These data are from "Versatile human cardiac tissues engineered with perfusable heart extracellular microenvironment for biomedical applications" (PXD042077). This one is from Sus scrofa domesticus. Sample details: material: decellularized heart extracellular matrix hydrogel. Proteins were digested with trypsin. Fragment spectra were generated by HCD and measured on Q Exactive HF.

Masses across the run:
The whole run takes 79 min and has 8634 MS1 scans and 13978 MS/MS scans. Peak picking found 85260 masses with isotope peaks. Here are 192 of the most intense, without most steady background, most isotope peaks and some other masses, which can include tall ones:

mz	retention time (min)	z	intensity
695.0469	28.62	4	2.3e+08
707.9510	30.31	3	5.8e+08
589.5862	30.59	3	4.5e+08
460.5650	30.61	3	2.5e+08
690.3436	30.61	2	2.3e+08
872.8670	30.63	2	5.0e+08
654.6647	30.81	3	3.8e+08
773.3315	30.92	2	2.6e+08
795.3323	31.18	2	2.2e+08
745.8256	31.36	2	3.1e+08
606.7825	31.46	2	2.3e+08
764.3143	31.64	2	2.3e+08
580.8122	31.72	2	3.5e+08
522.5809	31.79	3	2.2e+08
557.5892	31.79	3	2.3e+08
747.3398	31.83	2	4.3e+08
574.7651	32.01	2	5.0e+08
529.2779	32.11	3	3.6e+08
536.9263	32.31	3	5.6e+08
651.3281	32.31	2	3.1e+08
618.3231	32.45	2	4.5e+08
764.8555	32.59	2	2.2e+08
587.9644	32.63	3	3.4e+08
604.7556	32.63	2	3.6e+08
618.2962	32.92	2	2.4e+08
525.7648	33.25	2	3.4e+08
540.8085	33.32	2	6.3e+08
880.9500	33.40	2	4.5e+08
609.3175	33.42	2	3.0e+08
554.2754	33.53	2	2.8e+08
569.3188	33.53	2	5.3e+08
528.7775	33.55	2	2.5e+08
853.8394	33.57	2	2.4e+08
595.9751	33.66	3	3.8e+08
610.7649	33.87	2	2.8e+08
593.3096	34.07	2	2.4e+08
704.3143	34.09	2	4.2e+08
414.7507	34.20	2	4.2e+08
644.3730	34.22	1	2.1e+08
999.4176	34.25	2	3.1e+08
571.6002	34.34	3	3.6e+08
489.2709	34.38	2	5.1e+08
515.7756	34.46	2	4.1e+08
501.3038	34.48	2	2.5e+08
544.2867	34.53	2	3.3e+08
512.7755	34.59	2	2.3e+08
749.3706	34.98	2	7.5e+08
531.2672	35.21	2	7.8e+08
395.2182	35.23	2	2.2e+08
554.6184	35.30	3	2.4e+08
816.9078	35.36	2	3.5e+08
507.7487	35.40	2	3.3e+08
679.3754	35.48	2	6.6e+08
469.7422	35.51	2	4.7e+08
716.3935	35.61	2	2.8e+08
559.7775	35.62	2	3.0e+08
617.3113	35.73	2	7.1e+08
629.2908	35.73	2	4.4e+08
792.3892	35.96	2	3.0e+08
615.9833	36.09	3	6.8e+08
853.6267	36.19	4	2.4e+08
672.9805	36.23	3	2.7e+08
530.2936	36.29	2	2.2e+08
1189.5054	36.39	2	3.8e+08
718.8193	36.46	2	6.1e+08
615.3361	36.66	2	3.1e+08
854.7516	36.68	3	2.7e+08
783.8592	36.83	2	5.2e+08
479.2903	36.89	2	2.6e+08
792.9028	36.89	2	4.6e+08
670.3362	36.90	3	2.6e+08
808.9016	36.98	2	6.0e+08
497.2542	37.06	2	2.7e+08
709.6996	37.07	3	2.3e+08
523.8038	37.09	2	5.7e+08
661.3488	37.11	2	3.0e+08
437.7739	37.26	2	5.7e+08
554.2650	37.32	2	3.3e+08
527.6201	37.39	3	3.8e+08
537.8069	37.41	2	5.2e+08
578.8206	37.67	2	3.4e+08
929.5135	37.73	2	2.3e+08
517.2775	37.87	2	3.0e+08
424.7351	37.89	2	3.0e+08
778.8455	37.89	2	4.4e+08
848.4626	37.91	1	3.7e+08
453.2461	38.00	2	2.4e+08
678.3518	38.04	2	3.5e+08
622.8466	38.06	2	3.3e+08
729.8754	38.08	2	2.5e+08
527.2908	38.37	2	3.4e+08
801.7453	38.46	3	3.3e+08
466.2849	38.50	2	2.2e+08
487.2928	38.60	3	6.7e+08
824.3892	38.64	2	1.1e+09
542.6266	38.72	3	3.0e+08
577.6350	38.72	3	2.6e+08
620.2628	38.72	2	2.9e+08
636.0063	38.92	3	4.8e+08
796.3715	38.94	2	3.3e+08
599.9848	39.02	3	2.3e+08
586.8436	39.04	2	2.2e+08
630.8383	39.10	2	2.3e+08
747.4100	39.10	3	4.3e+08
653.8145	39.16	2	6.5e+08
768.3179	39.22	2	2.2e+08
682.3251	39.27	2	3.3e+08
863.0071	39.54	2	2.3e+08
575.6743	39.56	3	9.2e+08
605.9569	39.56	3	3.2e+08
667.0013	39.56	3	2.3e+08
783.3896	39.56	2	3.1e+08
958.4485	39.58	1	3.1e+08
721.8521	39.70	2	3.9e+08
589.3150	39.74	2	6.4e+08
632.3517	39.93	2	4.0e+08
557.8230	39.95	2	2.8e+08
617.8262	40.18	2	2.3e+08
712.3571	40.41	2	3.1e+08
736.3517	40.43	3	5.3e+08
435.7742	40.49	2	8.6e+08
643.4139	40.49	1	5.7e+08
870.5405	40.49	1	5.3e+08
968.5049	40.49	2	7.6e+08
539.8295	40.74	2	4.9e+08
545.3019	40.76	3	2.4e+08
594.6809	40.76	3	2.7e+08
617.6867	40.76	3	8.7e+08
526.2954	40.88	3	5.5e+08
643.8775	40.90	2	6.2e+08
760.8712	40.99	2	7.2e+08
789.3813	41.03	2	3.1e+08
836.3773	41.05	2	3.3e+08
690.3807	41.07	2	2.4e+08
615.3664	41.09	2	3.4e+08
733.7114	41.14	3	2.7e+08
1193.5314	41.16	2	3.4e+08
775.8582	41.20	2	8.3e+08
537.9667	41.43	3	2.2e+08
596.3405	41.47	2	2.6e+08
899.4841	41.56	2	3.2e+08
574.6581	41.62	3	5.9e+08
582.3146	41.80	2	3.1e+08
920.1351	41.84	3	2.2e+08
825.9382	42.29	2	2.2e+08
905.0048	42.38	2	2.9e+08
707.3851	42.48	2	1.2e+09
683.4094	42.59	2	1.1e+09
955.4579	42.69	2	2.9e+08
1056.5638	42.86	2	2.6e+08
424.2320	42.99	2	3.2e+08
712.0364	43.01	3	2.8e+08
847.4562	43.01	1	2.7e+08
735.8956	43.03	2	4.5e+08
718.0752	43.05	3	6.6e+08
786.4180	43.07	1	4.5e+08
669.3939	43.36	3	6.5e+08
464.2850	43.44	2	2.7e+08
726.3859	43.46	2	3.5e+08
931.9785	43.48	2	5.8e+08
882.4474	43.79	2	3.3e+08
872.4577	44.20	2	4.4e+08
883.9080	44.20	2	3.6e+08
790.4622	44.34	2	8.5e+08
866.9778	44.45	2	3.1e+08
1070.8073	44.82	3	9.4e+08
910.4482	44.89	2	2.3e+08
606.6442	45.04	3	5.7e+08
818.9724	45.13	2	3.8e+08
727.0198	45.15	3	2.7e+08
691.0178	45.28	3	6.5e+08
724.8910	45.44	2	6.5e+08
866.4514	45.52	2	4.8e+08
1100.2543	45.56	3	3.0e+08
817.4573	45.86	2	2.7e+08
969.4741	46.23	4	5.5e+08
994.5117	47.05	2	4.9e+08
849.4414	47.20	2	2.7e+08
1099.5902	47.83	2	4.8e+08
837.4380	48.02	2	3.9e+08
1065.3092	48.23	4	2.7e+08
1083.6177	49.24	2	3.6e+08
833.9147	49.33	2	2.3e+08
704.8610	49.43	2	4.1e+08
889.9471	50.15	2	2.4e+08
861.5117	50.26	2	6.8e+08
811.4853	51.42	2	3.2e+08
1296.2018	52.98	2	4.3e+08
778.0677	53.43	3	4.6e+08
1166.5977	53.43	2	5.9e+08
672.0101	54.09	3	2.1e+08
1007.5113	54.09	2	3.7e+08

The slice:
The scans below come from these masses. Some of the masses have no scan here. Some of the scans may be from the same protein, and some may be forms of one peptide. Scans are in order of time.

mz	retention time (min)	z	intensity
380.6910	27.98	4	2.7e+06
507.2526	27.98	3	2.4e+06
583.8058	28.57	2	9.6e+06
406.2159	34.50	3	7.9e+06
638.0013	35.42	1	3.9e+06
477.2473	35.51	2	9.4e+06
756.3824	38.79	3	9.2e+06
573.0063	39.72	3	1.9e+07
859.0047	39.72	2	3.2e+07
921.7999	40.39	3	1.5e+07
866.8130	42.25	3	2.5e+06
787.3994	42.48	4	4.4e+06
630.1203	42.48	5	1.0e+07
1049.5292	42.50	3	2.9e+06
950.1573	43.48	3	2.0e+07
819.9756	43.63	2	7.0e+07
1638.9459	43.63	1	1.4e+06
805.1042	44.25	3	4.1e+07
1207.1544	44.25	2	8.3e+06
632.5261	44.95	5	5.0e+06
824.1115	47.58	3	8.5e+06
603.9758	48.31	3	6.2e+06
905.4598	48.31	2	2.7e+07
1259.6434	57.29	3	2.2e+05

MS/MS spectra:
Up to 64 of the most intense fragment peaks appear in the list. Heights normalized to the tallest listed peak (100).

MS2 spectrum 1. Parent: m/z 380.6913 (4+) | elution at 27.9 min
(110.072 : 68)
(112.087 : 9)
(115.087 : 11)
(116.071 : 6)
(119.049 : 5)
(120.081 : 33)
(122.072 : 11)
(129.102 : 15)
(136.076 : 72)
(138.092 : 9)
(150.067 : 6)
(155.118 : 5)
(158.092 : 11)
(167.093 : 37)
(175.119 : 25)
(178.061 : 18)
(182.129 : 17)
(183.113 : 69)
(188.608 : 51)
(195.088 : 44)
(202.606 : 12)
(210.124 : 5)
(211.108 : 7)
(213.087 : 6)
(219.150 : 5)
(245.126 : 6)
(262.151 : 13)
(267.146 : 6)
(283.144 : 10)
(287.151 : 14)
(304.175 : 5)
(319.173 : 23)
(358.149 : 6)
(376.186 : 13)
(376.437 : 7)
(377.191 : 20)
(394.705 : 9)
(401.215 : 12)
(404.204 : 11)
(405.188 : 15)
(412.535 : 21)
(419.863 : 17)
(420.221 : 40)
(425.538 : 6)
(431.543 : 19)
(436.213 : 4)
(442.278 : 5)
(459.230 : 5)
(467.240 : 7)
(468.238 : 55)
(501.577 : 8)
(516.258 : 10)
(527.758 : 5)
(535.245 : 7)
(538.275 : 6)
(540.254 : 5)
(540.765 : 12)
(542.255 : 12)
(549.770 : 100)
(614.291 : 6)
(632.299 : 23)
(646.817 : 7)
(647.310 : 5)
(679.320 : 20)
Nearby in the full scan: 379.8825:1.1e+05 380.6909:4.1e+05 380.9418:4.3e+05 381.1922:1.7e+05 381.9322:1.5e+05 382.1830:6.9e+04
First choice: QVGHYFRPDTGSR
Conf.: 0.99
Close rivals: nothing close
Fragment assignments: 110.072 [immonium H] | 112.087 [immonium R-NH3] | 120.081 [immonium F] | 136.076 [immonium Y] | 158.092 [y1-NH3] | 167.093 [internal GH-CO] | 175.119 [y1] | 195.088 [internal GH] | 202.606 [b4-H2O(2+)] | 210.124 [b2-H2O] | 211.108 [b2-NH3] | 213.087 [internal PD] | 245.126 [y2-NH3] | 262.151 [y2] | 267.146 [b3-H2O] | 304.175 [internal FR] | 319.173 [y3] | 358.149 [internal GHY] | 376.186 [p-H2O(4+)] | 376.437 [p-NH3(4+)] | 394.705 [y7(2+)] | 404.204 [b4-H2O] | 405.188 [b4-NH3] | 412.535 [y10(3+)] | 420.221 [y4] | 431.543 [y11(3+)] | 436.213 [b7-NH3(2+)] | 459.230 [y8-H2O(2+)] | 467.240 [internal YFR] | 468.238 [y8(2+)] | 516.258 [internal FRPD] | 535.245 [y5] | 540.765 [y9-H2O(2+)] | 542.255 [b9-NH3(2+)] | 549.770 [y9(2+)] | 614.291 [y6-H2O] | 632.299 [y6] | 646.817 [y11(2+)]

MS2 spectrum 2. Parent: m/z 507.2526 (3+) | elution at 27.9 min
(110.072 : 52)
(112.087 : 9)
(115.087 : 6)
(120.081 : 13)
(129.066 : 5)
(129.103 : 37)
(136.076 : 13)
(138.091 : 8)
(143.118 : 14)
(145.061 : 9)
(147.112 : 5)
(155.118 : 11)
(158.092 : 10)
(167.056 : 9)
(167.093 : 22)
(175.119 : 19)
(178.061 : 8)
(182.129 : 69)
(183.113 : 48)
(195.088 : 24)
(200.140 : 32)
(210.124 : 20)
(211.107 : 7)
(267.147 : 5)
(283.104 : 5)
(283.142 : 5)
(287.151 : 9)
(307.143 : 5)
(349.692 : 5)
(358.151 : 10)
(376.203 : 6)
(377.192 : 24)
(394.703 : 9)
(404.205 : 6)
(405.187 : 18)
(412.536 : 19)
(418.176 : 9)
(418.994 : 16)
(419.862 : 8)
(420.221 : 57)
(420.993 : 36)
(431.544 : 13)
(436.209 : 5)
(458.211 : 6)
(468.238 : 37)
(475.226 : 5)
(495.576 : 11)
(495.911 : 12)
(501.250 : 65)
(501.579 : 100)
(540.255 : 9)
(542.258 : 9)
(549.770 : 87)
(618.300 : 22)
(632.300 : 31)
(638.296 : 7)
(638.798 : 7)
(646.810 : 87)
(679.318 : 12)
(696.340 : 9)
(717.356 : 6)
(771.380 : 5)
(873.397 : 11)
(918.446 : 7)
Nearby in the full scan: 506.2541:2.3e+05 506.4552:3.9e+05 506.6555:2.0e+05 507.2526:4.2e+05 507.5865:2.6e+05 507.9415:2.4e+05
The same neutral mass as scan 1, at another charge and at about the same time. The peaks in common include scan 1's y4, y6, y7(2+), y8(2+), y9(2+), y10(3+), y11(2+) and y11(3+).
First choice: QVGHYFRPDTGSR
Conf.: 0.99
Close rivals: nothing close
Fragment assignments: 110.072 [immonium H] | 112.087 [immonium R-NH3] | 120.081 [immonium F] | 136.076 [immonium Y] | 145.061 [internal GS] | 158.092 [y1-NH3] | 167.093 [internal GH-CO] | 175.119 [y1] | 195.088 [internal GH] | 200.140 [a2] | 210.124 [b2-H2O] | 211.107 [b2-NH3] | 267.147 [b3-H2O] | 358.151 [internal GHY] | 394.703 [y7(2+)] | 404.205 [b4-H2O] | 405.187 [b4-NH3] | 412.536 [y10(3+)] | 420.221 [y4] | 431.544 [y11(3+)] | 468.238 [y8(2+)] | 501.250 [p-H2O(3+)] | 501.579 [p-NH3(3+)] | 542.258 [b9-NH3(2+)] | 549.770 [y9(2+)] | 618.300 [y10(2+)] | 632.300 [y6] | 638.296 [y11-NH3(2+)] | 638.798 [y11-NH3(2+) M+1] | 646.810 [y11(2+)] | 696.340 [y12(2+)] | 771.380 [y7-NH3] | 918.446 [y8-NH3]

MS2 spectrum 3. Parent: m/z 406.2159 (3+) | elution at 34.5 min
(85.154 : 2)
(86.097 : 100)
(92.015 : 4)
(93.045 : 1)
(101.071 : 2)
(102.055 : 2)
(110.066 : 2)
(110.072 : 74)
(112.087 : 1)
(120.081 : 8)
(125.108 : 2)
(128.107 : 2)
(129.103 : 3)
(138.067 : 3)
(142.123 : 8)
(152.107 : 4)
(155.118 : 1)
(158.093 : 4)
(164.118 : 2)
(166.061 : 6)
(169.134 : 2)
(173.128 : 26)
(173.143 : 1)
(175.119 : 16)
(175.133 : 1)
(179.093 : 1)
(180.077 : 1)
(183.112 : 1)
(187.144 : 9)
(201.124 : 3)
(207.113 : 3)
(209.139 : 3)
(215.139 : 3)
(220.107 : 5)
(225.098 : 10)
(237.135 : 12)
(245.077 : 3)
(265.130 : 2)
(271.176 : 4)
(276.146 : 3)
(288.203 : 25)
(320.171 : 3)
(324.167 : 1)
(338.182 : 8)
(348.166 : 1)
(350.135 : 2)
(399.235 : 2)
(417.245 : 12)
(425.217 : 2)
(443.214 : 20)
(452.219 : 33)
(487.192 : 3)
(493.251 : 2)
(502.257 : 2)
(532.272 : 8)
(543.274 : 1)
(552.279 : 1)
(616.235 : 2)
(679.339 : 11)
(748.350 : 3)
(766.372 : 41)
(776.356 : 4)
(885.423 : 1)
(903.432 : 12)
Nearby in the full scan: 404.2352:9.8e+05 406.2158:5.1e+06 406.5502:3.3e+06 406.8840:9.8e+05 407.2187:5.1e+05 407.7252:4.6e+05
First choice: LTVHSFDELR
Conf.: 0.99
Close rivals: nothing close
Fragment assignments: 86.097 [immonium L/I] | 102.055 [immonium E] | 110.072 [immonium H] | 112.087 [immonium R-NH3] | 120.081 [immonium F] | 158.093 [y1-NH3] | 173.128 [internal TV-CO] | 175.119 [y1] | 183.112 [internal TV-H2O] | 187.144 [a2] | 201.124 [internal TV] | 209.139 [internal VH-CO] | 215.139 [b2] | 225.098 [internal HS] | 237.135 [internal VH] | 245.077 [internal DE] | 271.176 [y2-NH3] | 288.203 [y2] | 320.171 [internal TVH-H2O] | 324.167 [internal VHS] | 338.182 [internal TVH] | 350.135 [internal SFD] | 399.235 [y3-H2O] | 417.245 [y3] | 425.217 [internal TVHS] | 443.214 [y7-H2O(2+)] | 452.219 [y7(2+)] | 487.192 [internal HSFD] | 532.272 [y4] | 543.274 [y9-H2O(2+)] | 552.279 [y9(2+)] | 679.339 [y5] | 766.372 [y6] | 885.423 [y7-H2O] | 903.432 [y7]

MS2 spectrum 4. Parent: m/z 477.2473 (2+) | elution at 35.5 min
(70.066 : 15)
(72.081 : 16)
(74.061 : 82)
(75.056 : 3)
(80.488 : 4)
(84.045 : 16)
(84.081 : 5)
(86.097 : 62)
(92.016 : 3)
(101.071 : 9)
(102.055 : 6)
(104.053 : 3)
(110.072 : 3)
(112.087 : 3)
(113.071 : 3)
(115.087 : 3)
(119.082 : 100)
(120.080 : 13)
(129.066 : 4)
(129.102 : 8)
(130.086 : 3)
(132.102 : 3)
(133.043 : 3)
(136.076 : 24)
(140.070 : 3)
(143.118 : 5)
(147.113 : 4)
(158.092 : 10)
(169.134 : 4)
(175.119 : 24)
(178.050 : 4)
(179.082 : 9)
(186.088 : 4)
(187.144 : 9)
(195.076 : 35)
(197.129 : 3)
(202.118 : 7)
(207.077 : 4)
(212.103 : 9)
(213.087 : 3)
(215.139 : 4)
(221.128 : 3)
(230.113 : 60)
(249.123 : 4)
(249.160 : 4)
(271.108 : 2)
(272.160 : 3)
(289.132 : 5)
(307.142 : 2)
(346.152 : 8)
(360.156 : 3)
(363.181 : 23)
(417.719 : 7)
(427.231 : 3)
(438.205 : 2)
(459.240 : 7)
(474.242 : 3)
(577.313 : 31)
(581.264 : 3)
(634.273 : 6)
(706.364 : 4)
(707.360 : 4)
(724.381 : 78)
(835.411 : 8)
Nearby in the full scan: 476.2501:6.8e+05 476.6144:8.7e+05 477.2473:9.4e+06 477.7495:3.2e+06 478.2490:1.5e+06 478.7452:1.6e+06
First choice: TQFTLGMR
Conf.: 0.99
Close rivals: nothing close
Fragment assignments: 74.061 [a1] | 84.045 [immonium Q-NH3] | 86.097 [immonium L/I] | 101.071 [immonium Q] | 104.053 [immonium M] | 112.087 [immonium R-NH3] | 120.080 [immonium F] | 158.092 [y1-NH3] | 175.119 [y1] | 187.144 [internal TL-CO] | 197.129 [internal TL-H2O] | 202.118 [a2] | 212.103 [b2-H2O] | 213.087 [b2-NH3] | 215.139 [internal TL] | 221.128 [internal FT-CO] | 230.113 [b2] | 249.123 [internal FT] | 272.160 [internal TLG] | 289.132 [y2-NH3] | 346.152 [y3-NH3] | 360.156 [b3-NH3] | 363.181 [y3] | 417.719 [y7-H2O(2+)] | 459.240 [y4-NH3] | 577.313 [y5] | 706.364 [y6-H2O] | 707.360 [y6-NH3] | 724.381 [y6] | 835.411 [y7-NH3]

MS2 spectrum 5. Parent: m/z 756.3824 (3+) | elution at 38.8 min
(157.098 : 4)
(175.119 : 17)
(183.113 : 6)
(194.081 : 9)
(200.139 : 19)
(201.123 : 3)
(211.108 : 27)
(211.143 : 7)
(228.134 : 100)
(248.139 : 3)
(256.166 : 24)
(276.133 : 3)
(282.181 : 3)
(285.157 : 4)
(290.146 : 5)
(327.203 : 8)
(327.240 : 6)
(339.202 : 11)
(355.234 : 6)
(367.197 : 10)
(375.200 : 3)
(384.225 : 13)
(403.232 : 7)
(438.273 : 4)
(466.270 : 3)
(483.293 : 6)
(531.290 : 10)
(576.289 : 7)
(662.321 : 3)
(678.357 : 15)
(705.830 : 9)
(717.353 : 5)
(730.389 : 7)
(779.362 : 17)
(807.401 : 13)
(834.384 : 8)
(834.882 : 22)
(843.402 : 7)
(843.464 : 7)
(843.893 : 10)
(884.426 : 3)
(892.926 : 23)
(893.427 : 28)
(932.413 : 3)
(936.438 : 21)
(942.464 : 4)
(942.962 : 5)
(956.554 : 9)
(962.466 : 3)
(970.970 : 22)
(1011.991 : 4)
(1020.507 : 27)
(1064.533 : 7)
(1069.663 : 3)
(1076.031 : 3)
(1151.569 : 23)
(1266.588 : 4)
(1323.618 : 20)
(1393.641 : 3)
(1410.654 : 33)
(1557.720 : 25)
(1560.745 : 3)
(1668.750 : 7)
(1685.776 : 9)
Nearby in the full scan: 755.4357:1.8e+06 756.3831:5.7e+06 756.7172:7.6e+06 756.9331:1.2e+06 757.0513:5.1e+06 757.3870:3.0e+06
First choice: VQVGVVQFSGDSKEEFQLDR
Conf.: 0.99
Close rivals: nothing close
Fragment assignments: 157.098 [internal VG] | 175.119 [y1] | 200.139 [a2] | 211.108 [b2-NH3] | 228.134 [b2] | 248.139 [internal QF-CO] | 256.166 [internal VGV] | 276.133 [internal QF] | 285.157 [internal QVG] | 290.146 [y2] | 327.203 [b3] | 355.234 [internal VGVV] | 367.197 [b4-NH3] | 384.225 [b4] | 403.232 [y3] | 466.270 [b5-NH3] | 483.293 [b5] | 531.290 [y4] | 576.289 [y9(2+)] | 678.357 [y5] | 705.830 [y12(2+)] | 779.362 [y13(2+)] | 807.401 [y6] | 834.384 [y14-H2O(2+)] | 834.882 [y14-NH3(2+)] | 892.926 [y15(2+)] | 893.427 [y15(2+) M+1] | 936.438 [y7] | 942.464 [y16(2+)] | 942.962 [y16(2+) M+1] | 962.466 [y17-NH3(2+)] | 970.970 [y17(2+)] | 1011.991 [y18-NH3(2+)] | 1020.507 [y18(2+)] | 1064.533 [y8] | 1076.031 [y19-NH3(2+)] | 1151.569 [y9] | 1266.588 [y10] | 1323.618 [y11] | 1410.654 [y12] | 1557.720 [y13] | 1668.750 [y14-NH3] | 1685.776 [y14]

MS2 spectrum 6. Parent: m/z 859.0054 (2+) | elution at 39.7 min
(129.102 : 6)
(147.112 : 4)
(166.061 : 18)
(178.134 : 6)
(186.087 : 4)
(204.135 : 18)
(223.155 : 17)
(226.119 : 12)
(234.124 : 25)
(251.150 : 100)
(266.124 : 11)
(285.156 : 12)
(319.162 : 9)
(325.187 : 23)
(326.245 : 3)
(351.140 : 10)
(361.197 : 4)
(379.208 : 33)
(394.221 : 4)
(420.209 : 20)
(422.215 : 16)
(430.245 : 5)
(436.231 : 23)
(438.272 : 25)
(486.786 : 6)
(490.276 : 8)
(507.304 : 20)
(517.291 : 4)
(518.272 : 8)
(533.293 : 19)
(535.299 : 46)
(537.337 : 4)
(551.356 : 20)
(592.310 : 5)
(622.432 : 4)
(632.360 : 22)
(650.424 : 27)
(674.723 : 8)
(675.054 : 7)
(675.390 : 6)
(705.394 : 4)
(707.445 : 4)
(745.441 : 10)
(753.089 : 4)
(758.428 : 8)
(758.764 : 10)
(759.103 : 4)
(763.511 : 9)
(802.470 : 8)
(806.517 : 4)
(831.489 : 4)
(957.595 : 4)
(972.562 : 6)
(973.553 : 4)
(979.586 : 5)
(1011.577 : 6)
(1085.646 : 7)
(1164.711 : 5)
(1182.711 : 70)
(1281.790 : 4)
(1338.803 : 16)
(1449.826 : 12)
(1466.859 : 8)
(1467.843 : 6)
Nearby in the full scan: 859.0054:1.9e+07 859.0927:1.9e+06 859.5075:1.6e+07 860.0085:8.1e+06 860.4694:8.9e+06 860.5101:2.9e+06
First choice: LHQGVPQVLIVITDGK
Conf.: 0.99
Close rivals: nothing close
Fragment assignments: 129.102 [y1-H2O] | 147.112 [y1] | 186.087 [internal QG] | 204.135 [y2] | 223.155 [a2] | 226.119 [internal PQ] | 251.150 [b2] | 266.124 [internal HQ] | 285.156 [internal QGV] | 319.162 [y3] | 325.187 [internal VPQ] | 326.245 [internal VLI] | 361.197 [b3-H2O] | 379.208 [b3] | 420.209 [y4] | 422.215 [internal HQGV] | 430.245 [b8(2+)] | 436.231 [b4] | 438.272 [internal PQVL] | 486.786 [b9(2+)] | 507.304 [a5] | 517.291 [b5-H2O] | 518.272 [b5-NH3] | 533.293 [y5] | 535.299 [b5] | 551.356 [internal PQVLI] | 632.360 [b6] | 650.424 [internal PQVLIV] | 745.441 [y7] | 802.470 [y15(2+)] | 957.595 [y9] | 972.562 [b9] | 1085.646 [b10] | 1164.711 [y11-H2O] | 1182.711 [y11] | 1281.790 [y12] | 1338.803 [y13] | 1449.826 [y14-NH3] | 1466.859 [y14]

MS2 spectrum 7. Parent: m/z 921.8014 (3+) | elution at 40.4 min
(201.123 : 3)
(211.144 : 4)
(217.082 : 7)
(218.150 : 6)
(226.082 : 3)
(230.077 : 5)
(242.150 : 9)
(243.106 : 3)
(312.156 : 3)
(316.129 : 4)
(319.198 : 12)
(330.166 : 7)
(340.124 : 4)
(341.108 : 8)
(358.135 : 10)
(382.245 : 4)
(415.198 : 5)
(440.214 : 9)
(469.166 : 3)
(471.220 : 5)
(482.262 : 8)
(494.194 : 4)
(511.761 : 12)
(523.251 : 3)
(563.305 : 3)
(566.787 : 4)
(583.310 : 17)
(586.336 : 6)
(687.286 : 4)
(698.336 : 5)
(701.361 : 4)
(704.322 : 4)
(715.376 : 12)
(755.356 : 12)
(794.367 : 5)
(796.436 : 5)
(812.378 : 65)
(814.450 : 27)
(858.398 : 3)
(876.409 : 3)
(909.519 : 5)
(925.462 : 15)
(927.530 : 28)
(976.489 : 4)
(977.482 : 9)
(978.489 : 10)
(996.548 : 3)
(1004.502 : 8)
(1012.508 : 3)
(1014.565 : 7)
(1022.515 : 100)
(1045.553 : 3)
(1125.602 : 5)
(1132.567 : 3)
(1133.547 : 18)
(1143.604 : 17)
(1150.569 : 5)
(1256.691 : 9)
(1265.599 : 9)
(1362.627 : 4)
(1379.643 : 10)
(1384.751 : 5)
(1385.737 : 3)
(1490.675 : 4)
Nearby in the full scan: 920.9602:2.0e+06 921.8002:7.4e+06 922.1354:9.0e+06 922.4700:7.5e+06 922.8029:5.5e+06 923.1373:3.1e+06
First choice: LGTKWEVISELQNDQPIGGDTYTAK
Conf.: 0.99
Close rivals: nothing close
Fragment assignments: 201.123 [y2-NH3] | 211.144 [internal PI] | 217.082 [internal SE] | 218.150 [y2] | 230.077 [internal ND] | 242.150 [internal LQ] | 312.156 [internal ISE-H2O] | 316.129 [internal WE] | 319.198 [y3] | 330.166 [internal ISE] | 358.135 [internal QND] | 382.245 [b4-H2O] | 415.198 [internal WEV] | 440.214 [internal PIGGD] | 471.220 [internal LQND] | 482.262 [y4] | 511.761 [y10(2+)] | 563.305 [b10-H2O(2+)] | 566.787 [y11-H2O(2+)] | 583.310 [y5] | 586.336 [b5] | 698.336 [y6] | 715.376 [b6] | 755.356 [y7] | 794.367 [y8-H2O] | 796.436 [b7-H2O] | 812.378 [y8] | 814.450 [b7] | 909.519 [b8-H2O] | 925.462 [y9] | 927.530 [b8] | 996.548 [b9-H2O] | 1004.502 [y10-H2O] | 1014.565 [b9] | 1022.515 [y10] | 1125.602 [b10-H2O] | 1132.567 [y11-H2O] | 1133.547 [y11-NH3] | 1143.604 [b10] | 1150.569 [y11] | 1256.691 [b11] | 1265.599 [y12] | 1362.627 [y13-NH3] | 1379.643 [y13] | 1384.751 [b12] | 1490.675 [y14-NH3]

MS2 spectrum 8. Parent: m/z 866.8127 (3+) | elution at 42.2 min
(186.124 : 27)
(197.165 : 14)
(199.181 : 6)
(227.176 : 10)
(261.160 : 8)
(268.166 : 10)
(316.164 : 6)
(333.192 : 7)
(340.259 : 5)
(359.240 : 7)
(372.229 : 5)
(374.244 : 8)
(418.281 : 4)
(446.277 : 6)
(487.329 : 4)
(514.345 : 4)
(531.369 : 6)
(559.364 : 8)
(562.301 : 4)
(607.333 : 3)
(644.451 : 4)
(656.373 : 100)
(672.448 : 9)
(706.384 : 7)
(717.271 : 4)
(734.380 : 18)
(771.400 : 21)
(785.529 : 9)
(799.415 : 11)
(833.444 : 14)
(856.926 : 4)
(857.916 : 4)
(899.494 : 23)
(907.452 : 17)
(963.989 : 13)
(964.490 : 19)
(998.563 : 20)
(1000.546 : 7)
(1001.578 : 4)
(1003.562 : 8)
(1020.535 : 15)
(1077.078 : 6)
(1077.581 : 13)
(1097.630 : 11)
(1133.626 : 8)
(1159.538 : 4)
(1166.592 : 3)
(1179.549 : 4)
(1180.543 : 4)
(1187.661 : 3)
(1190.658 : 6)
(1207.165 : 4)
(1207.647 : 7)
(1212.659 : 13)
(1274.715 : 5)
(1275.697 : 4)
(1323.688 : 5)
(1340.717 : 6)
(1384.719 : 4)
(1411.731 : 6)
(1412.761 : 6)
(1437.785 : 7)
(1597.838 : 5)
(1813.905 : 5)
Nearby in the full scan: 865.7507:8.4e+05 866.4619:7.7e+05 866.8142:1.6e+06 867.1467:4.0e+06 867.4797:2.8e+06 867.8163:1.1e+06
First choice: [Carbamidomethyl]-KFLILITDGEAQDVVKDPAEALR
Conf.: 0.85
Close rivals: nothing close
Fragment assignments: 186.124 [b1] | 199.181 [internal LI-CO] | 227.176 [internal LI] | 261.160 [internal FL] | 316.164 [b2-NH3] | 333.192 [b2] | 340.259 [internal LIL] | 359.240 [y3] | 374.244 [internal FLI] | 418.281 [a3] | 446.277 [b3] | 487.329 [internal FLIL] | 531.369 [a4] | 559.364 [b4] | 644.451 [a5] | 656.373 [y6] | 672.448 [b5] | 706.384 [y13(2+)] | 771.400 [y7] | 785.529 [b6] | 799.415 [y15(2+)] | 856.926 [y16(2+)] | 899.494 [y8] | 907.452 [y17(2+)] | 963.989 [y18(2+)] | 964.490 [y18(2+) M+1] | 998.563 [y9] | 1077.078 [y20(2+)] | 1077.581 [y20(2+) M+1] | 1097.630 [y10] | 1133.626 [y21(2+)] | 1187.661 [b10] | 1207.165 [y22(2+)] | 1212.659 [y11] | 1323.688 [y12-NH3] | 1340.717 [y12] | 1813.905 [y17]

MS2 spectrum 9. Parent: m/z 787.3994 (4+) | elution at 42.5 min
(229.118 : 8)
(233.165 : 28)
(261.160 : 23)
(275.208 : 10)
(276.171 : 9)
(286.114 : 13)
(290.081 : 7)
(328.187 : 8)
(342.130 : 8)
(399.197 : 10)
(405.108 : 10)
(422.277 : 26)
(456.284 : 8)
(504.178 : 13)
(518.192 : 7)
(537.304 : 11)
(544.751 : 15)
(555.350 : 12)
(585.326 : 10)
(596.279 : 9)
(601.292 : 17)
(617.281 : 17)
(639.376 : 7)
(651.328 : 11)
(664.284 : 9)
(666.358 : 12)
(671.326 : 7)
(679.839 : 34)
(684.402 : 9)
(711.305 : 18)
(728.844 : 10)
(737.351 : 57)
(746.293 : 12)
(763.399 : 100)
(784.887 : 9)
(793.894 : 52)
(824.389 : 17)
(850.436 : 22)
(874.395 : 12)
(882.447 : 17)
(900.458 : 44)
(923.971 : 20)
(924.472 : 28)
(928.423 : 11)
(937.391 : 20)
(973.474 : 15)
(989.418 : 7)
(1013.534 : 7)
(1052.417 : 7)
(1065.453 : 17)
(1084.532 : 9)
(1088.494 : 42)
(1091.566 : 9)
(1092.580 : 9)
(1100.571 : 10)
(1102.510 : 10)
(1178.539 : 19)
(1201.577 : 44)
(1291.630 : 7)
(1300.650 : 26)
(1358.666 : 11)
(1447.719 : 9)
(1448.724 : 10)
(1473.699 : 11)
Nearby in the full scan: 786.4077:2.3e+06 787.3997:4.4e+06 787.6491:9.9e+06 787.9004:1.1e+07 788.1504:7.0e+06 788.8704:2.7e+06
First choice: VDC[Carbamidomethyl]EIEKVDLVFLLDGSNSIHPEDFKK
Conf.: 0.99
Close rivals: nothing close
Fragment assignments: 229.118 [internal DL] | 233.165 [internal FL-CO] | 261.160 [internal FL] | 275.208 [y2] | 276.171 [internal FK] | 290.081 [internal C[Carbamidomethyl]E] | 328.187 [internal VDL] | 342.130 [internal PED] | 405.108 [internal DC[Carbamidomethyl]E] | 422.277 [y3] | 456.284 [internal KVDL] | 504.178 [b4] | 518.192 [internal DC[Carbamidomethyl]EI] | 537.304 [y4] | 544.751 [b9(2+)] | 601.292 [b10(2+)] | 651.328 [y11(2+)] | 671.326 [y12-NH3(2+)] | 679.839 [y12(2+)] | 728.844 [y13-NH3(2+)] | 737.351 [y13(2+)] | 763.399 [y6] | 784.887 [y14-H2O(2+)] | 793.894 [y14(2+)] | 850.436 [y15(2+)] | 874.395 [b7] | 882.447 [y7-H2O] | 900.458 [y7] | 923.971 [y16(2+)] | 924.472 [y16(2+) M+1] | 973.474 [b8] | 1013.534 [y8] | 1088.494 [b9] | 1100.571 [y9] | 1201.577 [b10] | 1300.650 [b11] | 1358.666 [y12] | 1447.719 [b12] | 1448.724 [b12 M+1] | 1473.699 [y13]

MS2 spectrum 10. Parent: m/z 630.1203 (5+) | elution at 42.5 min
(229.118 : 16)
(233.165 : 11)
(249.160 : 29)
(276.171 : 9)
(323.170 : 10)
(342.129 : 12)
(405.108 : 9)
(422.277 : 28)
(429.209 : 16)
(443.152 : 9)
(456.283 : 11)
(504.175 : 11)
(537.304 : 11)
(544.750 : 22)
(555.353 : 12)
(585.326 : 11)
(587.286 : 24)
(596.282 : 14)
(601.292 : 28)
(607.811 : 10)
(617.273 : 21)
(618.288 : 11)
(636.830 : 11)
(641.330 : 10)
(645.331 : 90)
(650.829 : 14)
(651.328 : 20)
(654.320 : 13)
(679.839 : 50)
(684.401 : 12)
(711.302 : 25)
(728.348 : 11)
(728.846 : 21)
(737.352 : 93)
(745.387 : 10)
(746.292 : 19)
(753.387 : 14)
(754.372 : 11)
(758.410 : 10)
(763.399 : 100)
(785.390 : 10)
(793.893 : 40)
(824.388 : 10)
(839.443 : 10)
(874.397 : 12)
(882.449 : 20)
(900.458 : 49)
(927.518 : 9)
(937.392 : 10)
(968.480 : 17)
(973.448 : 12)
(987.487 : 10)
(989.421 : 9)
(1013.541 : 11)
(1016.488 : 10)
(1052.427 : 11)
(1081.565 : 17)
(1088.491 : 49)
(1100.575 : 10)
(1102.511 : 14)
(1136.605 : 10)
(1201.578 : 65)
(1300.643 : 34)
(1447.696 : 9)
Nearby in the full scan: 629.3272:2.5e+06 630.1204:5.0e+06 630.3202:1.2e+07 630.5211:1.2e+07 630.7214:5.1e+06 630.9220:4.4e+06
Same neutral mass as scan 9, at another charge and at about the same time. Recurring here: scan 9's y6, y7, y8, y9, y11(2+), y12(2+), y13(2+) and y14(2+).
First choice: VDC[Carbamidomethyl]EIEKVDLVFLLDGSNSIHPEDFKK
Conf.: 0.99
Close rivals: nothing close
Fragment assignments: 229.118 [internal DL] | 276.171 [internal FK] | 342.129 [internal PED] | 405.108 [internal DC[Carbamidomethyl]E] | 422.277 [y3] | 456.283 [internal KVDL] | 504.175 [b4] | 537.304 [y4] | 544.750 [b9(2+)] | 601.292 [b10(2+)] | 607.811 [y10(2+)] | 650.829 [b11(2+)] | 651.328 [y11(2+)] | 679.839 [y12(2+)] | 728.348 [y13-H2O(2+)] | 728.846 [y13-NH3(2+)] | 737.352 [y13(2+)] | 745.387 [y6-H2O] | 763.399 [y6] | 793.893 [y14(2+)] | 874.397 [b7] | 882.449 [y7-H2O] | 900.458 [y7] | 1013.541 [y8] | 1088.491 [b9] | 1100.575 [y9] | 1201.578 [b10] | 1300.643 [b11]

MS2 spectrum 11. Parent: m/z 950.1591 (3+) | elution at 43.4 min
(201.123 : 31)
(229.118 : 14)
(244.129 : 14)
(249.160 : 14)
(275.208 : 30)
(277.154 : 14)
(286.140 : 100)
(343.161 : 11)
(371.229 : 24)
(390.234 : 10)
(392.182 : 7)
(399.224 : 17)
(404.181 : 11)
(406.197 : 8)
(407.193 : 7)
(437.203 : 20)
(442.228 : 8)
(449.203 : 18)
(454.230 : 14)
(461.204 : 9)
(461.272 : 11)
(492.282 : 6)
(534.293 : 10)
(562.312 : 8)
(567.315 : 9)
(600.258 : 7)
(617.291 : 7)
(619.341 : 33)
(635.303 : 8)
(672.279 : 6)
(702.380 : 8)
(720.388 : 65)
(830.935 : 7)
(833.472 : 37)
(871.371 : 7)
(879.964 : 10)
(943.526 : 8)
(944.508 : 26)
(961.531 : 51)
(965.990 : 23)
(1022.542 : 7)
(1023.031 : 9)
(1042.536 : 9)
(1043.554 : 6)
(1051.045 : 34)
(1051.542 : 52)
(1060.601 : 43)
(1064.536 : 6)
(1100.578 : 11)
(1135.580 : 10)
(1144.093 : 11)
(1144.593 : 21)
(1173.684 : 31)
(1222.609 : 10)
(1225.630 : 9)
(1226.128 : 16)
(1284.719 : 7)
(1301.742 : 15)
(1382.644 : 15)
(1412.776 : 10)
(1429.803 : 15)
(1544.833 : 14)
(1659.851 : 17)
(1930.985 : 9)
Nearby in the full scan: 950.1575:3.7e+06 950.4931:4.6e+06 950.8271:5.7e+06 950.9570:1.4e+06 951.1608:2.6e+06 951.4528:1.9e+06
First choice: GIDIYSVGIGDVDDQQLVQITGTADKK
Conf.: 0.99
Close rivals: nothing close
Fragment assignments: 201.123 [internal ID-CO] | 229.118 [internal ID] | 244.129 [internal DK] | 275.208 [y2] | 286.140 [b3] | 343.161 [internal GIGD] | 371.229 [a4] | 390.234 [y3] | 392.182 [internal DIY] | 399.224 [b4] | 407.193 [internal YSVG] | 461.272 [y4] | 619.341 [y6] | 702.380 [y7-H2O] | 720.388 [y7] | 833.472 [y8] | 879.964 [y16(2+)] | 943.526 [y9-H2O] | 944.508 [y9-NH3] | 961.531 [y9] | 965.990 [y18(2+)] | 1042.536 [y20-NH3(2+)] | 1051.045 [y20(2+)] | 1051.542 [y20(2+) M+1] | 1060.601 [y10] | 1100.578 [y21(2+)] | 1135.580 [y22-NH3(2+)] | 1144.093 [y22(2+)] | 1144.593 [y22(2+) M+1] | 1173.684 [y11] | 1225.630 [y23(2+)] | 1226.128 [y23(2+) M+1] | 1284.719 [y12-NH3] | 1301.742 [y12] | 1412.776 [y13-NH3] | 1429.803 [y13] | 1544.833 [y14] | 1659.851 [y15] | 1930.985 [y18]
Likely also present: YLEIC[Carbamidomethyl]SADGQDTLFLR, charge 2, m/z 950.96; its peaks: 277.154 [b2] | 406.197 [b3] | 1064.536 [y9] | 1222.609 [y11] | 1382.644 [y12]

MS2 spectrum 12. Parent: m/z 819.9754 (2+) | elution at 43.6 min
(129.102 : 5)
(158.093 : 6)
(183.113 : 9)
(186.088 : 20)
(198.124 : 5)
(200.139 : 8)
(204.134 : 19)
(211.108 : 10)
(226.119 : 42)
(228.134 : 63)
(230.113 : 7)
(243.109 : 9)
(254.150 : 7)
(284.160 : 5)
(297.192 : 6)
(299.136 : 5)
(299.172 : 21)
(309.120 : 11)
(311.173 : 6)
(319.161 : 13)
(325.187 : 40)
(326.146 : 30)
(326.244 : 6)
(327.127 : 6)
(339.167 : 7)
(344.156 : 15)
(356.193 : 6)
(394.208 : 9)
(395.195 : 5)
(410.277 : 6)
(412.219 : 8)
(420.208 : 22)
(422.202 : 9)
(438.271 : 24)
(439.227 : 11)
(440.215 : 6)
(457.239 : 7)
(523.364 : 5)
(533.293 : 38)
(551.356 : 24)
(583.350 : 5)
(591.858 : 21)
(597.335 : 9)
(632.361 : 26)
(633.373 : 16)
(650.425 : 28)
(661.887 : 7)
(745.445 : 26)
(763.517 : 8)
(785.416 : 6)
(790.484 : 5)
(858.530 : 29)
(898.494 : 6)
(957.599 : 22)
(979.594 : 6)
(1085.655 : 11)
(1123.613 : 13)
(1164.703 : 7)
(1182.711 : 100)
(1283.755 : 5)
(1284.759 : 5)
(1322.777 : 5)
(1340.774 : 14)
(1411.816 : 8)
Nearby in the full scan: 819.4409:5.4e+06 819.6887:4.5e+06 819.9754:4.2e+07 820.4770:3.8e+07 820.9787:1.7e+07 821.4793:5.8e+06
First choice: INAGTPQVLLVLTDGK
Conf.: 0.99
Close rivals: nothing close
Fragment assignments: 129.102 [y1-H2O] | 158.093 [internal NA-CO] | 186.088 [internal NA] | 198.124 [internal PQ-CO] | 200.139 [a2] | 204.134 [y2] | 211.108 [b2-NH3] | 226.119 [internal PQ] | 228.134 [b2] | 230.113 [internal AGT] | 243.109 [internal NAG] | 299.172 [b3] | 319.161 [y3] | 325.187 [internal PQV] | 326.244 [internal VLL] | 339.167 [b4-NH3] | 344.156 [internal NAGT] | 356.193 [b4] | 420.208 [y4] | 438.271 [internal PQVL] | 439.227 [b5-H2O] | 440.215 [b5-NH3] | 457.239 [b5] | 533.293 [y5] | 551.356 [internal PQVLL] | 583.350 [y11-NH3(2+)] | 591.858 [y11(2+)] | 632.361 [y6] | 633.373 [y12-H2O(2+)] | 650.425 [internal PQVLLV] | 661.887 [y13-H2O(2+)] | 745.445 [y7] | 858.530 [y8] | 957.599 [y9] | 1085.655 [y10] | 1164.703 [y11-H2O] | 1182.711 [y11] | 1283.755 [y12] | 1284.759 [y12 M+1] | 1322.777 [y13-H2O] | 1340.774 [y13] | 1411.816 [y14]
Likely also present: C[Carbamidomethyl]TATNAAGTTQSHVLLLVQALPQISTPPEVR, charge 4, m/z 819.19; its peaks: 597.335 [y5] | 785.416 [y7] | 898.494 [y8] | 1123.613 [y10]

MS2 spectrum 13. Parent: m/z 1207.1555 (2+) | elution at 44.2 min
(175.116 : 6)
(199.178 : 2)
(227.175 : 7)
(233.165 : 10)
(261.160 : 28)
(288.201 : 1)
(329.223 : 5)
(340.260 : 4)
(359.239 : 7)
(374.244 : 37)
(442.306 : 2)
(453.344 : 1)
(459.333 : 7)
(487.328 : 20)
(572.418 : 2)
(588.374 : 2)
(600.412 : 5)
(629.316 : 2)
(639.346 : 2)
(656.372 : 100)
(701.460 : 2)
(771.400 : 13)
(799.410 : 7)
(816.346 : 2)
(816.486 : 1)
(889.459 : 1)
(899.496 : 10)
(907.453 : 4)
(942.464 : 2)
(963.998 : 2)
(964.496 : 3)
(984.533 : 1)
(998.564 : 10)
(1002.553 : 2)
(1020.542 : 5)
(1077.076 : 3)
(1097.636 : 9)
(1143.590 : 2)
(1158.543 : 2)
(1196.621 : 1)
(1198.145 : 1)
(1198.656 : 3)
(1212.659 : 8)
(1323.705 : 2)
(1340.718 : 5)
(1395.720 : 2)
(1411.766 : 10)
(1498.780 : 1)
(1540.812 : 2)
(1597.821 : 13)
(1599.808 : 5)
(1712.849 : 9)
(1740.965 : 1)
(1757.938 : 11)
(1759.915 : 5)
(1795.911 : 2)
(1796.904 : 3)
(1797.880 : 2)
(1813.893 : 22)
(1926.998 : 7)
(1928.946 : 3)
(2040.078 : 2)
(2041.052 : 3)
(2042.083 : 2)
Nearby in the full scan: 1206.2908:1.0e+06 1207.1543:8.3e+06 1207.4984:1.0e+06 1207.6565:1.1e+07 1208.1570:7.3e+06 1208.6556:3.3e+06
Against scan 8, this peptide measures about 185.12 Da lighter. Recurring here: that scan's y10, y11, y12, y15(2+), y17, y17(2+), y18(2+) and y20(2+). Moved by the same mass: scan 8's b3 to 261.160 (b2 here), b4 to 374.244 (b3 here), b5 to 487.328 (b4 here), b6 to 600.412 (b5 here), b10 to 1002.553 (b9 here).
First choice: FLILITDGEAQDVVKDPAEALR
Conf.: 0.99
Close rivals: nothing close
Fragment assignments: 175.116 [y1] | 227.175 [internal LI] | 233.165 [a2] | 261.160 [b2] | 288.201 [y2] | 340.260 [internal LIL] | 359.239 [y3] | 374.244 [b3] | 453.344 [internal LILI] | 459.333 [a4] | 487.328 [b4] | 572.418 [a5] | 600.412 [b5] | 639.346 [y6-NH3] | 656.372 [y6] | 701.460 [b6] | 771.400 [y7] | 799.410 [y15(2+)] | 816.486 [b7] | 899.496 [y8] | 907.453 [y17(2+)] | 963.998 [y18(2+)] | 964.496 [y18(2+) M+1] | 984.533 [b9-H2O] | 998.564 [y9] | 1002.553 [b9] | 1020.542 [y19(2+)] | 1077.076 [y20(2+)] | 1097.636 [y10] | 1198.145 [p-H2O(2+)] | 1198.656 [p-H2O(2+) M+1] | 1212.659 [y11] | 1340.718 [y12] | 1411.766 [y13] | 1540.812 [y14] | 1597.821 [y15] | 1712.849 [y16] | 1757.938 [b16] | 1813.893 [y17] | 2040.078 [y19]

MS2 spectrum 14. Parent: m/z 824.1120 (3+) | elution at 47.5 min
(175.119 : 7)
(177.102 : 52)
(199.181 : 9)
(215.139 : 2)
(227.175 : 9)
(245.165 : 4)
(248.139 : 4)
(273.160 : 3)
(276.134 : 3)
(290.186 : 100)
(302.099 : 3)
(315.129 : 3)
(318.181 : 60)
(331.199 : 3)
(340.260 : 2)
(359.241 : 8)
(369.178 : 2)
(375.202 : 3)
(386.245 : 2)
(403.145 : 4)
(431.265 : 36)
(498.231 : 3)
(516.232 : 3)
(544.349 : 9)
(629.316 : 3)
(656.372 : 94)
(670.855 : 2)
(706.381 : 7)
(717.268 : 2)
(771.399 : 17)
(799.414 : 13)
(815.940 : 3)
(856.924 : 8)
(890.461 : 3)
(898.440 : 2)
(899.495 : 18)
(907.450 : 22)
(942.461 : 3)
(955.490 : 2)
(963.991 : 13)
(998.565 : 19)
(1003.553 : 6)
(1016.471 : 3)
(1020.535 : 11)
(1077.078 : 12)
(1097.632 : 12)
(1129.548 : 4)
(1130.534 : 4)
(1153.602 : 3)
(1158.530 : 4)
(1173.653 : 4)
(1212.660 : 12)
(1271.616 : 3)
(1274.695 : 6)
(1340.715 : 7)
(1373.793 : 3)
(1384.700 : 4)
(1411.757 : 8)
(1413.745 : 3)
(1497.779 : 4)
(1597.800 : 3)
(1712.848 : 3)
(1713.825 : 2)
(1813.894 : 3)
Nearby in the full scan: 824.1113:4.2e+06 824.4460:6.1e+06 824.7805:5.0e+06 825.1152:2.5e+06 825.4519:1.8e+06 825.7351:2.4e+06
Compared with scan 13, this peptide measures about 57.02 Da heavier. Recurring here: scan 13's y13, y15(2+), y16, y17, y17(2+), y18(2+), y19(2+) and y20(2+). Shifted by that mass: that scan's b2 to 318.181, b3 to 431.265, b4 to 544.349.
First choice: [Carbamidomethyl]-FLILITDGEAQDVVKDPAEALR
Conf.: 0.70
Close rivals: nothing close
Fragment assignments: 175.119 [y1] | 177.102 [a1] | 199.181 [internal LI-CO] | 215.139 [internal IT] | 227.175 [internal LI] | 290.186 [a2] | 302.099 [internal DGE] | 315.129 [internal AQD] | 318.181 [b2] | 340.260 [internal LIL] | 359.241 [y3] | 369.178 [internal PAEA] | 403.145 [internal TDGE] | 431.265 [b3] | 544.349 [b4] | 656.372 [y6] | 706.381 [y13(2+)] | 771.399 [y7] | 799.414 [y15(2+)] | 856.924 [y16(2+)] | 898.440 [y17-H2O(2+)] | 899.495 [y8] | 907.450 [y17(2+)] | 963.991 [y18(2+)] | 998.565 [y9] | 1020.535 [y19(2+)] | 1077.078 [y20(2+)] | 1097.632 [y10] | 1212.660 [y11] | 1340.715 [y12] | 1411.757 [y13] | 1712.848 [y16] | 1813.894 [y17]

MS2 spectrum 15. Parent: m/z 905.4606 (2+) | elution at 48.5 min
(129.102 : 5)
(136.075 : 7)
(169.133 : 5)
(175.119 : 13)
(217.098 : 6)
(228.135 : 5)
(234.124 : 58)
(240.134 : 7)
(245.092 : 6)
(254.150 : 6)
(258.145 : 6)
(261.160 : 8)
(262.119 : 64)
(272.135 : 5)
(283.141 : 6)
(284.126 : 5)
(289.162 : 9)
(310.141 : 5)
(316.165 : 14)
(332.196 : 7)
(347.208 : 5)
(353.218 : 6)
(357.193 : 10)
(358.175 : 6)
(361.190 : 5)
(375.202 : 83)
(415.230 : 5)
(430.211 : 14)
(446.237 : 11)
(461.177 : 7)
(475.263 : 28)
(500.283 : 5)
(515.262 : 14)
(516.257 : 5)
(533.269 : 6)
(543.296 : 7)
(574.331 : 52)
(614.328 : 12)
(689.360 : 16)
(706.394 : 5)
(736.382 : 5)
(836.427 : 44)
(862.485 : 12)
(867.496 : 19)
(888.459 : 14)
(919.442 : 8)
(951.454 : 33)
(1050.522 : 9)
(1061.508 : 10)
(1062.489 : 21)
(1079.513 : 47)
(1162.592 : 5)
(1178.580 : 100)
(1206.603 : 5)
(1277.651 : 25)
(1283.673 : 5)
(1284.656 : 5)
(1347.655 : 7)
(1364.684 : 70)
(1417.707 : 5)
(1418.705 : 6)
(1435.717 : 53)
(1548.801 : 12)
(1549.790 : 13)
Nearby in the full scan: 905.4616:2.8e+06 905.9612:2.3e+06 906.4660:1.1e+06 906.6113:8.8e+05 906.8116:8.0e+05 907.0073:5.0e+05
First choice: NFLASVVQDFDVSVNR
Conf.: 0.99
Close rivals: nothing close
Fragment assignments: 175.119 [y1] | 228.135 [internal VQ] | 234.124 [a2] | 240.134 [internal ASV-H2O] | 245.092 [b2-NH3] | 258.145 [internal ASV] | 261.160 [internal FL] | 262.119 [b2] | 272.135 [y2-NH3] | 289.162 [y2] | 332.196 [internal FLA] | 347.208 [a3] | 357.193 [b3-H2O] | 358.175 [b3-NH3] | 375.202 [b3] | 446.237 [b4] | 475.263 [y4] | 515.262 [b5-H2O] | 533.269 [b5] | 574.331 [y5] | 614.328 [b6-H2O] | 689.360 [y6] | 836.427 [y7] | 951.454 [y8] | 1061.508 [y9-H2O] | 1062.489 [y9-NH3] | 1079.513 [y9] | 1178.580 [y10] | 1277.651 [y11] | 1347.655 [y12-NH3] | 1364.684 [y12] | 1417.707 [y13-H2O] | 1418.705 [y13-NH3] | 1435.717 [y13] | 1548.801 [y14]

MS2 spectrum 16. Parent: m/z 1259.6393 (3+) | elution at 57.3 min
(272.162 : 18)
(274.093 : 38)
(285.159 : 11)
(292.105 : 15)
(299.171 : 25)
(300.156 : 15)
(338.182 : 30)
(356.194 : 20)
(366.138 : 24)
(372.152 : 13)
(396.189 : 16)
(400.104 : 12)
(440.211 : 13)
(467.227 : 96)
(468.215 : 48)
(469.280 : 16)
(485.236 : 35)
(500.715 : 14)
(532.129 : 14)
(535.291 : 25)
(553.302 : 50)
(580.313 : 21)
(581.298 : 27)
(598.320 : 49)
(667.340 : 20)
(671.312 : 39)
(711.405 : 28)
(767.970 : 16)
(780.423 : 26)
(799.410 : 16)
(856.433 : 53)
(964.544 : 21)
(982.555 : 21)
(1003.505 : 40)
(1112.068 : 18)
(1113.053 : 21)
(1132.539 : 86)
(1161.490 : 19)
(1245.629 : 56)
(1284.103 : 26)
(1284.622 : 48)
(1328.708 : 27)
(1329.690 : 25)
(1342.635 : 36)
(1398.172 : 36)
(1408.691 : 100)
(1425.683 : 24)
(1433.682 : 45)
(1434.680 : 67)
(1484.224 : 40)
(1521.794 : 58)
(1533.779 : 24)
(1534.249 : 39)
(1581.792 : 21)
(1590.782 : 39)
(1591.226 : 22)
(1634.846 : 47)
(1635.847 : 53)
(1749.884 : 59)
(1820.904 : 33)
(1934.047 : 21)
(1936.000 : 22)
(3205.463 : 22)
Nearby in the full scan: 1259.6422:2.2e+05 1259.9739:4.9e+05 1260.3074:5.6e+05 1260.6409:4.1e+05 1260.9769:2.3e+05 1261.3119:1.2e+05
First choice: EGLNALITVALDGATDSSDLADLLYIEFGKGFEYR
Conf.: 0.99
Close rivals: nothing close
Fragment assignments: 272.162 [a3] | 299.171 [internal LNA] | 300.156 [b3] | 338.182 [y2] | 356.194 [internal GLNA] | 396.189 [b4-H2O] | 467.227 [y3] | 468.215 [b5-NH3] | 485.236 [b5] | 580.313 [b6-H2O] | 581.298 [b6-NH3] | 598.320 [b6] | 671.312 [y5] | 711.405 [b7] | 799.410 [y6] | 856.433 [y7] | 964.544 [b10-H2O] | 982.555 [b10] | 1003.505 [y8] | 1112.068 [y19(2+)] | 1132.539 [y9] | 1245.629 [y10] | 1284.103 [y23(2+)] | 1398.172 [y25(2+)] | 1408.691 [y11] | 1433.682 [y26(2+)] | 1521.794 [y12] | 1533.779 [y28(2+)] | 1581.792 [y29-NH3(2+)] | 1634.846 [y13] | 1635.847 [y13 M+1] | 1749.884 [y14] | 1820.904 [y15]

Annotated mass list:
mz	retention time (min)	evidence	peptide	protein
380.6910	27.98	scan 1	QVGHYFRPDTGSR	COL6A6
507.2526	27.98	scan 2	QVGHYFRPDTGSR	COL6A6
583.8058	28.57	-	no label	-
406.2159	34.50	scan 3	LTVHSFDELR	COL6A6
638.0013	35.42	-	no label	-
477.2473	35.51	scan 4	TQFTLGMR	COL6A6
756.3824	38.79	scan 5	VQVGVVQFSGDSKEEFQLDR	COL6A6
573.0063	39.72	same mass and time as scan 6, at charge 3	LHQGVPQVLIVITDGK	COL6A6
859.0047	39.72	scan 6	LHQGVPQVLIVITDGK	COL6A6
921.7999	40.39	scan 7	LGTKWEVISELQNDQPIGGDTYTAK	COL6A6
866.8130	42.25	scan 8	[Carbamidomethyl]-KFLILITDGEAQDVVKDPAEALR	COL6A6
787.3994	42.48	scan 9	VDC[Carbamidomethyl]EIEKVDLVFLLDGSNSIHPEDFKK	COL6A6
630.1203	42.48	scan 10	VDC[Carbamidomethyl]EIEKVDLVFLLDGSNSIHPEDFKK	COL6A6
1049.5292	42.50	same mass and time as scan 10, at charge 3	VDC[Carbamidomethyl]EIEKVDLVFLLDGSNSIHPEDFKK	COL6A6
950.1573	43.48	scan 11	GIDIYSVGIGDVDDQQLVQITGTADKK	COL6A6
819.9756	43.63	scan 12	INAGTPQVLLVLTDGK	COL6A6
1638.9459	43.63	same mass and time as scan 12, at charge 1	INAGTPQVLLVLTDGK	COL6A6
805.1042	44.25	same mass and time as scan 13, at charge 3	FLILITDGEAQDVVKDPAEALR	COL6A6
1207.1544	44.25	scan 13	FLILITDGEAQDVVKDPAEALR	COL6A6
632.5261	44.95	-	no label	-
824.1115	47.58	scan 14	[Carbamidomethyl]-FLILITDGEAQDVVKDPAEALR (uncertain)	COL6A6, if the peptide is right
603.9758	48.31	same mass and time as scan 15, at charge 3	NFLASVVQDFDVSVNR	COL6A6
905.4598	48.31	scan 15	NFLASVVQDFDVSVNR	COL6A6
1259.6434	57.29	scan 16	EGLNALITVALDGATDSSDLADLLYIEFGKGFEYR	COL6A6

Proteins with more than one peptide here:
- Scans 1, 2, 3, 4, 5, 6, 7, 8, 9, 10, 11, 12, 13, 15 and 16: 13 peptides of Collagen type VI alpha 6 chain (COL6A6, A0A8D1BDC1). These scans cover residues 657-676, 722-744, 864-888, 905-920, 990-1016, 1019-1034, 1083-1111, 1127-1163 and 1321-1363 of its 2268 residues. Scan 14 may belong here too.